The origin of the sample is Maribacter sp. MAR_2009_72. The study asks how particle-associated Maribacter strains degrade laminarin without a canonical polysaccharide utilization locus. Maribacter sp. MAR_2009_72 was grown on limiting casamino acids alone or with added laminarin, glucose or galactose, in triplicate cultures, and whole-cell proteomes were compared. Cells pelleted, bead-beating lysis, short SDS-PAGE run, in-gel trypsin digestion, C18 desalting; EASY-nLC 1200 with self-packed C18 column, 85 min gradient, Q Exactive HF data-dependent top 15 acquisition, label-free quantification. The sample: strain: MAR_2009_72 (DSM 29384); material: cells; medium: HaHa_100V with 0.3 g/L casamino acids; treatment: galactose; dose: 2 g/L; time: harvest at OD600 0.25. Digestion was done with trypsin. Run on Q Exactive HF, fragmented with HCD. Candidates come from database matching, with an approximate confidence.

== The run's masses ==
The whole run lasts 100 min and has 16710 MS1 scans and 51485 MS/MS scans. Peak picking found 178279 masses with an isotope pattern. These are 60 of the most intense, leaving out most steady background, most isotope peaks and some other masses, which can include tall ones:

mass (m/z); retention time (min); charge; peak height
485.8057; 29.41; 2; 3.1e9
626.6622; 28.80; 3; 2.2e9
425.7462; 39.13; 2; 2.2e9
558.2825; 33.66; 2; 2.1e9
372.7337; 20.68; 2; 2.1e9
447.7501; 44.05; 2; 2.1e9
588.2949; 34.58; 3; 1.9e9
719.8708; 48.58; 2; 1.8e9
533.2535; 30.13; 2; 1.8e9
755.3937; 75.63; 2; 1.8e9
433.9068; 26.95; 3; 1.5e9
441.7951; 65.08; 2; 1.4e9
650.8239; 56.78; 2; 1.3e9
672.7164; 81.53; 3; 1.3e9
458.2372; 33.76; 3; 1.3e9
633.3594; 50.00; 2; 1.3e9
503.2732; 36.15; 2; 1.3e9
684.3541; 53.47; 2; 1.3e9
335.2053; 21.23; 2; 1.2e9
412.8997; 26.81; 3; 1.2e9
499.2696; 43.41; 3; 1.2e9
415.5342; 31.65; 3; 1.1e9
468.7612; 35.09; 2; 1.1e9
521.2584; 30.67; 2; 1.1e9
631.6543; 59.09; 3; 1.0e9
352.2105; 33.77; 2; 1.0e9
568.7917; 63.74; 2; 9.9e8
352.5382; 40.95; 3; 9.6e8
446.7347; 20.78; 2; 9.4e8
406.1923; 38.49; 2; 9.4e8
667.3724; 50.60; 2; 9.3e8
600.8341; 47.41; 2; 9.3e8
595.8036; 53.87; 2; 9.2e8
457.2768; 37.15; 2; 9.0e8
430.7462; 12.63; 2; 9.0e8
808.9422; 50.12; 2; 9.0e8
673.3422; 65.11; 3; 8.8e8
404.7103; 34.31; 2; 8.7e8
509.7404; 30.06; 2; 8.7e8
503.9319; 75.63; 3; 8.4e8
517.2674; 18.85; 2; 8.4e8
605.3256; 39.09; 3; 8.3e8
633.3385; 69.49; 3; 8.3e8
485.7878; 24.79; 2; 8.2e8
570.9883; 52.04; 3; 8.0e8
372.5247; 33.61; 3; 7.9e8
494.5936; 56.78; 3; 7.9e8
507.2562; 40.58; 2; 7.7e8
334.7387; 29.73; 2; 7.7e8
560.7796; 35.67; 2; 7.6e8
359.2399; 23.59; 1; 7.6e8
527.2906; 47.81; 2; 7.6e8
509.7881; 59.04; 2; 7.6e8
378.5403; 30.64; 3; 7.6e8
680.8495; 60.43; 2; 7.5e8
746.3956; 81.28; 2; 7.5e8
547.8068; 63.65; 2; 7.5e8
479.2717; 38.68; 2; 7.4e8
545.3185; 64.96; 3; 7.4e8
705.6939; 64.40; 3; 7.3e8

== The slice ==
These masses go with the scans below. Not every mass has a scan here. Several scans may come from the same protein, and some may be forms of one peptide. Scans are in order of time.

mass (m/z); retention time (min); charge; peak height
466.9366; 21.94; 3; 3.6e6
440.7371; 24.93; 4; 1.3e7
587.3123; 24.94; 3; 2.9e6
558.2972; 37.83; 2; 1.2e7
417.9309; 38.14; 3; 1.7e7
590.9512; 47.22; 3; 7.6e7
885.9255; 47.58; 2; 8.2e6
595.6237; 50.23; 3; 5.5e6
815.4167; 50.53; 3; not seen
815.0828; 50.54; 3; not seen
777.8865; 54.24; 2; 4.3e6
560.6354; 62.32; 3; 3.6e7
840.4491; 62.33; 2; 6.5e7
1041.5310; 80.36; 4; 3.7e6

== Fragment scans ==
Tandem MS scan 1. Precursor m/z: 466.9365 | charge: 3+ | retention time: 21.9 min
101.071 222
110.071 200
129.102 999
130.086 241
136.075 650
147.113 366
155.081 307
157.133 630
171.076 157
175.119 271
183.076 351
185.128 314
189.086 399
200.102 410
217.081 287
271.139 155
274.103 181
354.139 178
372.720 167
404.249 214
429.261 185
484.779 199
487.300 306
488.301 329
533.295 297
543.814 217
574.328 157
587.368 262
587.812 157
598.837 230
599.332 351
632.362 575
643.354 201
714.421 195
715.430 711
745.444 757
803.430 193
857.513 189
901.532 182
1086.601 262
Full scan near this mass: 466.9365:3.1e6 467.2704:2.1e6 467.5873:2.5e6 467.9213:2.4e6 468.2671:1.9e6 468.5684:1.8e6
Labelled peaks:
| m/z | ion |
|---|---|
| 147.113 | y(1) |
| 404.249 | y(3) |
| 533.295 | y(4) |
| 632.362 | y(5) |
| 745.444 | y(6) |
| 901.532 | y(8) |
| 1086.601 | y(10) |
| 543.814 | y(10)^2 |
| 643.354 | y(12)^2 |
| 185.128 | b(2) |
| 129.102 | y(1)-18 |
| 130.086 | y(1)-17 |
| 598.837 | y(11)-18^2 |
| 599.332 | y(11)-17^2 |
| 157.133 | a(2) |
| 271.139 | internal AQA |
| 101.071 | imm Q |
Hits:
  IAQANGVIVEKEK (99%)

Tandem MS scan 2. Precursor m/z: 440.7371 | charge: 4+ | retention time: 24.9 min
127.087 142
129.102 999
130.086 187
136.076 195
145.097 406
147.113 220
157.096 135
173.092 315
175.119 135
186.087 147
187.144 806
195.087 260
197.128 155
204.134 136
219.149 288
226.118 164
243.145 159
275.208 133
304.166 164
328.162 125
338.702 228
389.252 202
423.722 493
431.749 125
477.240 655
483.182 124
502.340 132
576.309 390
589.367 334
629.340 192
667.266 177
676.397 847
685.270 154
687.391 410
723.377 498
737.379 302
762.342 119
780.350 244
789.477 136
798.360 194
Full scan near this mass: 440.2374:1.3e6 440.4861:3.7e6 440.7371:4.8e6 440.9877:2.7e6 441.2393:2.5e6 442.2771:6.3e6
Labelled peaks:
| m/z | ion |
|---|---|
| 147.113 | y(1) |
| 275.208 | y(2) |
| 389.252 | y(3) |
| 502.340 | y(4) |
| 589.367 | y(5) |
| 197.128 | y(5)^3 |
| 676.397 | y(6) |
| 338.702 | y(6)^2 |
| 789.477 | y(7) |
| 629.340 | y(11)^2 |
| 737.379 | y(13)^2 |
| 173.092 | b(2) |
| 129.102 | y(1)-18 |
| 130.086 | y(1)-17 |
| 145.097 | a(2) |
| 483.182 | internal SEHE |
Hits:
  ATISEHETTISSLNKK isolated at M+1 (99%)

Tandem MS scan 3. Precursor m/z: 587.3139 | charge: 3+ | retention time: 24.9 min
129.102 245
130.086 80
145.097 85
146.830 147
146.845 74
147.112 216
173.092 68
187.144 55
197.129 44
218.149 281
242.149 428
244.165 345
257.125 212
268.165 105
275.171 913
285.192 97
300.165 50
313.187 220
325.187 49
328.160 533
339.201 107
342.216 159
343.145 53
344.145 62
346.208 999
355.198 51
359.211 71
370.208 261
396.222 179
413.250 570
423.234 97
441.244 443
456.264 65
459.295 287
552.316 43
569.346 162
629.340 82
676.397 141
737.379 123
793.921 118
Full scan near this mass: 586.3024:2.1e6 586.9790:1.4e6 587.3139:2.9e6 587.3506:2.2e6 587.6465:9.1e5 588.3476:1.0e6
Labelled peaks:
| m/z | ion |
|---|---|
| 147.112 | y(1) |
| 676.397 | y(6) |
| 629.340 | y(11)^2 |
| 737.379 | y(13)^2 |
| 793.921 | y(14)^2 |
| 173.092 | b(2) |
| 129.102 | y(1)-18 |
| 130.086 | y(1)-17 |
| 268.165 | b(3)-18 |
| 355.198 | b(4)-18 |
| 145.097 | a(2) |
Hits:
  ATISEHETTISSLNKK isolated at M+1 (90%)

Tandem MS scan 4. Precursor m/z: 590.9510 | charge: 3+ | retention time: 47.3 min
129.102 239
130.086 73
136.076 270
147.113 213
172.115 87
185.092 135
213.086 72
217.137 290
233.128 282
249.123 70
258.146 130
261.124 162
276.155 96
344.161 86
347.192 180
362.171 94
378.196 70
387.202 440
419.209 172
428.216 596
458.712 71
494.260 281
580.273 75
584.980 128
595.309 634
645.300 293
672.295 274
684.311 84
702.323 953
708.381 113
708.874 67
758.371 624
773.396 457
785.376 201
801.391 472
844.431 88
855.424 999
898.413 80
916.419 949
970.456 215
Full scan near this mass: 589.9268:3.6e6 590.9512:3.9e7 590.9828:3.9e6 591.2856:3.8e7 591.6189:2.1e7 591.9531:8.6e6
Labelled peaks:
| m/z | ion |
|---|---|
| 147.113 | y(1) |
| 276.155 | y(2) |
| 347.192 | y(3) |
| 494.260 | y(4) |
| 595.309 | y(5) |
| 758.371 | y(6) |
| 855.424 | y(7) |
| 428.216 | y(7)^2 |
| 970.456 | y(8) |
| 645.300 | b(5) |
| 702.323 | b(6) |
| 801.391 | b(7) |
| 916.419 | b(8) |
| 458.712 | b(8)^2 |
| 129.102 | y(1)-18 |
| 130.086 | y(1)-17 |
| 258.146 | y(2)-18 |
| 419.209 | y(7)-18^2 |
| 684.311 | b(6)-18 |
| 898.413 | b(8)-18 |
| 217.137 | a(2) |
| 773.396 | a(7) |
| 185.092 | internal DP-28 |
| 213.086 | internal DP |
| 233.128 | internal PY-28 |
| 249.123 | internal TF |
| 261.124 | internal PY |
| 344.161 | internal PYT-18 |
| 362.171 | internal PYT |
| 580.273 | internal PYTFA |
| 136.076 | imm Y |
Hits:
  MIREDGVDPYTFAEK (99%)

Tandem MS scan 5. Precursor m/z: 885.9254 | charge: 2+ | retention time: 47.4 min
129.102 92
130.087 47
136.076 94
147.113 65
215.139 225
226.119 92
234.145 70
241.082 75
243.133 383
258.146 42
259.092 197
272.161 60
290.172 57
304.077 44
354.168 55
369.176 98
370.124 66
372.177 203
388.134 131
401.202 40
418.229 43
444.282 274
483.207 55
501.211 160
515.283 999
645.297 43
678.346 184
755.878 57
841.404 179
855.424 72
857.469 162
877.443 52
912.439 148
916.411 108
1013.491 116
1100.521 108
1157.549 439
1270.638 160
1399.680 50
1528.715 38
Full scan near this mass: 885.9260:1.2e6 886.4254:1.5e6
Same neutral mass as scan 4, in a different charge state and at about the same time. Recurring here: scan 4's b(5), b(8), y(1) and y(7).
Labelled peaks:
| m/z | ion |
|---|---|
| 147.113 | y(1) |
| 855.424 | y(7) |
| 645.297 | b(5) |
| 401.202 | b(7)^2 |
| 916.411 | b(8) |
| 1013.491 | b(9) |
| 129.102 | y(1)-18 |
| 130.087 | y(1)-17 |
| 258.146 | y(2)-18 |
| 136.076 | imm Y |
Hits:
  MIREDGVDPYTFAEK (90%)

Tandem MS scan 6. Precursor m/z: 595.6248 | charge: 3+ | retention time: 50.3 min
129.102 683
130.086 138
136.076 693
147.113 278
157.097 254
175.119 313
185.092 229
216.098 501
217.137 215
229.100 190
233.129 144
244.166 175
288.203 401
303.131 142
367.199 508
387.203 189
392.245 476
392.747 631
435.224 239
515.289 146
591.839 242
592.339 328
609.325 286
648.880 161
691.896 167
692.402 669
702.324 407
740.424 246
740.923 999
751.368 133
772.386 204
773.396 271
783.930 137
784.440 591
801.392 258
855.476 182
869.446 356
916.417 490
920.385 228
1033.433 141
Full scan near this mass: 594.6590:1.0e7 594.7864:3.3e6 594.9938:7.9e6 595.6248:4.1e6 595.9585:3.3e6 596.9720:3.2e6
Labelled peaks:
| m/z | ion |
|---|---|
| 147.113 | y(1) |
| 609.325 | y(5) |
| 772.386 | y(6) |
| 869.446 | y(7) |
| 435.224 | y(7)^2 |
| 702.324 | b(6) |
| 801.392 | b(7) |
| 916.417 | b(8) |
| 129.102 | y(1)-18 |
| 130.086 | y(1)-17 |
| 217.137 | a(2) |
| 773.396 | a(7) |
| 136.076 | imm Y |
Hits:
  MIREDGVDPYTFAE(me)K (35%)

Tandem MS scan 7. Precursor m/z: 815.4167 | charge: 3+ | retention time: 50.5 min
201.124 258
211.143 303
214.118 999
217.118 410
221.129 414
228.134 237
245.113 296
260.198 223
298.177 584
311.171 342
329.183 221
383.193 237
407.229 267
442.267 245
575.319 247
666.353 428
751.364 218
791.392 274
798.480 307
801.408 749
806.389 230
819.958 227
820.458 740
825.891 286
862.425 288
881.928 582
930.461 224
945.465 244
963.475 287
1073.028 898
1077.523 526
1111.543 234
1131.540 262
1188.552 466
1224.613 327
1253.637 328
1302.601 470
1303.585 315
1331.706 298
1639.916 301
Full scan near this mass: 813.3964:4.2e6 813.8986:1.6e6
Labelled peaks:
| m/z | ion |
|---|---|
| 575.319 | y(5) |
| 791.392 | y(7) |
| 862.425 | y(8) |
| 963.475 | y(9) |
| 1077.523 | y(10) |
| 329.183 | b(4) |
| 442.267 | b(5) |
| 798.480 | b(8) |
| 1253.637 | b(12) |
| 245.113 | y(2)-17 |
| 945.465 | y(9)-18 |
| 311.171 | b(4)-18 |
Hits:
  GLSALLKDPENDINTATDKNADK isolated at M+1 (90%)

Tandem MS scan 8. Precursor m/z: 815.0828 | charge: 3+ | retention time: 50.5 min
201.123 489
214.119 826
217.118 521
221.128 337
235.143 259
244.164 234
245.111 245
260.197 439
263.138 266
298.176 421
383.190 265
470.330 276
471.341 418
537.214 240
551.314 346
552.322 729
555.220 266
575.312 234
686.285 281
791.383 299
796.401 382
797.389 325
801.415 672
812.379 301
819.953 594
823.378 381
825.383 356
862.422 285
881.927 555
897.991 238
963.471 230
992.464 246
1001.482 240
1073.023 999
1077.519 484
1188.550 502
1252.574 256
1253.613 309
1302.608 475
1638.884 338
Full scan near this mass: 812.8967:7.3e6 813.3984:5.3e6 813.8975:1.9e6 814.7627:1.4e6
Labelled peaks:
| m/z | ion |
|---|---|
| 575.312 | y(5) |
| 791.383 | y(7) |
| 862.422 | y(8) |
| 963.471 | y(9) |
| 1077.519 | y(10) |
| 823.378 | y(15)^2 |
| 1001.482 | y(18)^2 |
| 1253.613 | b(12) |
| 245.111 | y(2)-17 |
| 992.464 | y(18)-18^2 |
Hits:
  GLSALLKDPENDINTATDKNADK (90%)

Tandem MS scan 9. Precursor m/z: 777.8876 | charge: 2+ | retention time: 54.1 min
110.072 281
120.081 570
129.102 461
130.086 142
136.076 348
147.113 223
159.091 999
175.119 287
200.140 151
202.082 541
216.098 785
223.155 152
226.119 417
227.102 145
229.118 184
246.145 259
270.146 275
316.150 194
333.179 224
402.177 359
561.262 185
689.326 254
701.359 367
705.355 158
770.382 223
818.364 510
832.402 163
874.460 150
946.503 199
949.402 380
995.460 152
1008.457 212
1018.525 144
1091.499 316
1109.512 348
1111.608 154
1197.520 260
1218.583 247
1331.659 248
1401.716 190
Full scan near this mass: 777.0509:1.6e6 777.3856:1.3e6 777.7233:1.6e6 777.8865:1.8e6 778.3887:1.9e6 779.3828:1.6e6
Labelled peaks:
| m/z | ion |
|---|---|
| 246.145 | y(2) |
| 333.179 | y(3) |
| 705.355 | b(6) |
| 1008.457 | b(9) |
| 1109.512 | b(10) |
| 229.118 | y(2)-17 |
| 316.150 | y(3)-17 |
| 832.402 | y(8)-18 |
| 226.119 | b(2)-18 |
| 227.102 | b(2)-17 |
| 1091.499 | b(10)-18 |
| 120.081 | imm F |
Hits:
  DKVQSFSSETISNL (90%)

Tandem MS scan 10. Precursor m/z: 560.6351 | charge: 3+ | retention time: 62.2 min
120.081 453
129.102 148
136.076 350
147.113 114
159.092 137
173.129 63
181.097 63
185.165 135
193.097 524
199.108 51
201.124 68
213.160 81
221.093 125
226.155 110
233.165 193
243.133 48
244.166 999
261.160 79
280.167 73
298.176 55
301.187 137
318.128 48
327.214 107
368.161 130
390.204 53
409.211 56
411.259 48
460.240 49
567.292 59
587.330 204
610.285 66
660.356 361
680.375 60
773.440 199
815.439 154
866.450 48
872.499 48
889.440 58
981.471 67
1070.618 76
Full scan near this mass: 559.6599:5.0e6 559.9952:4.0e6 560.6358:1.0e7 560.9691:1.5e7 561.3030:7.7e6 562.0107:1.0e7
Labelled peaks:
| m/z | ion |
|---|---|
| 147.113 | y(1) |
| 244.166 | y(2) |
| 460.240 | y(4) |
| 660.356 | y(6) |
| 773.440 | y(7) |
| 1070.618 | y(10) |
| 221.093 | b(2) |
| 368.161 | b(3) |
| 610.285 | b(5) |
| 129.102 | y(1)-18 |
| 226.155 | y(2)-18 |
| 889.440 | b(8)-18 |
| 193.097 | a(2) |
| 173.129 | internal TV-28 |
| 181.097 | internal PT-18 |
| 185.165 | internal VI-28 |
| 199.108 | internal PT |
| 201.124 | internal TV |
| 213.160 | internal VI |
| 233.165 | internal FI-28 |
| 243.133 | internal IE |
| 261.160 | internal FI |
| 280.167 | internal PTV-18 |
| 298.176 | internal PTV |
| 318.128 | internal TTD |
| 390.204 | internal FIE |
| 411.259 | internal PTVI |
| 120.081 | imm F |
| 136.076 | imm Y |
Hits:
  GYFIEPTVIVTTDPK (99%)

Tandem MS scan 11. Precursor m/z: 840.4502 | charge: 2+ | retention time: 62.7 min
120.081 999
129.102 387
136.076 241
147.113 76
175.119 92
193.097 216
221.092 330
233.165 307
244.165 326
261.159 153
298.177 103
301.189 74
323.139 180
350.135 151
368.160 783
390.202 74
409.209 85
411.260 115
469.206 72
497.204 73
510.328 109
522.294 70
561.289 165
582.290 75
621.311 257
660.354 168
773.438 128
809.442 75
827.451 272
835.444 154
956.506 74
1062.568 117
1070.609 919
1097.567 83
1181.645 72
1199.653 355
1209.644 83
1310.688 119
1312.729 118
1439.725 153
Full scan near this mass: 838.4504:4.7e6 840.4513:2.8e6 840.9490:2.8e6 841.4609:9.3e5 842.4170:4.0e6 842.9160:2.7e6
Same neutral mass as scan 10, at another charge. The peaks in common include scan 10's b(2), b(3), y(1), y(2), y(6), y(7) and y(10).
Labelled peaks:
| m/z | ion |
|---|---|
| 147.113 | y(1) |
| 244.165 | y(2) |
| 561.289 | y(5) |
| 660.354 | y(6) |
| 773.438 | y(7) |
| 1070.609 | y(10) |
| 1199.653 | y(11) |
| 1312.729 | y(12) |
| 221.092 | b(2) |
| 368.160 | b(3) |
| 129.102 | y(1)-18 |
| 1181.645 | y(11)-18 |
| 193.097 | a(2) |
| 233.165 | internal FI-28 |
| 261.159 | internal FI |
| 298.177 | internal PTV |
| 390.202 | internal FIE |
| 411.260 | internal PTVI |
| 510.328 | internal PTVIV |
| 120.081 | imm F |
| 136.076 | imm Y |
Hits:
  GYFIEPTVIVTTDPK (99%)

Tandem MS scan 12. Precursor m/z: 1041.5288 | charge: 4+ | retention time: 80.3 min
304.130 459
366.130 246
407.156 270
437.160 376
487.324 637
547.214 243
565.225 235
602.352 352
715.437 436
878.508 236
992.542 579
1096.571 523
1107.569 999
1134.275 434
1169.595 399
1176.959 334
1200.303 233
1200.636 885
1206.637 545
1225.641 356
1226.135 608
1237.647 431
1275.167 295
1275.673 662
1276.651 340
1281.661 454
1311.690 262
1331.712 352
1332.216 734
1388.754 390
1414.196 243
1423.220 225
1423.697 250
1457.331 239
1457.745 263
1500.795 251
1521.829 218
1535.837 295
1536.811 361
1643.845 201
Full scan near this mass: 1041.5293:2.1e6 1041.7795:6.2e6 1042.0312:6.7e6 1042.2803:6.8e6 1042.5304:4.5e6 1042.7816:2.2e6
Labelled peaks:
| m/z | ion |
|---|---|
| 487.324 | y(4) |
| 602.352 | y(5) |
| 715.437 | y(6) |
| 878.508 | y(7) |
| 992.542 | y(8) |
| 1107.569 | y(9) |
| 1206.637 | y(10) |
| 1521.829 | y(27)^2 |
| 565.225 | b(5) |
| 1388.754 | y(12)-18 |
| 304.130 | b(3)-18 |
| 547.214 | b(5)-18 |
| 366.130 | internal SYD |
| 407.156 | internal YDQ |
Hits:
  ASYDQPQITDASHLLVLANKPTFDESLVDNYIDNIIK isolated at M+2 (40%)
  ASYDQPQITDASHLLVLAN(deam)KPTFDESLVDNYIDNIIK isolated at M+1 (35%)
  ASYDQPQ(deam)ITDASHLLVLANKPTFDESLVDNYIDNIIK isolated at M+1 (10%)

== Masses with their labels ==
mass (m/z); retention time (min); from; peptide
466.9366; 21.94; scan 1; IAQANGVIVEKEK
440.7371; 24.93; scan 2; ATISEHETTISSLNKK isolated at M+1
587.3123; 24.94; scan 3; ATISEHETTISSLNKK isolated at M+1
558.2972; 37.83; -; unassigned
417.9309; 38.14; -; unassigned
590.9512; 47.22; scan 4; MIREDGVDPYTFAEK
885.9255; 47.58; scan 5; MIREDGVDPYTFAEK
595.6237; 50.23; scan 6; MIREDGVDPYTFAE(me)K (only a guess)
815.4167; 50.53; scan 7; GLSALLKDPENDINTATDKNADK isolated at M+1
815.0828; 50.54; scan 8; GLSALLKDPENDINTATDKNADK
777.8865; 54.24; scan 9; DKVQSFSSETISNL
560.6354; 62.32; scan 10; GYFIEPTVIVTTDPK
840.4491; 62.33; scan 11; GYFIEPTVIVTTDPK
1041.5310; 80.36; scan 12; ASYDQPQITDASHLLVLANKPTFDESLVDNYIDNIIK isolated at M+2 (uncertain)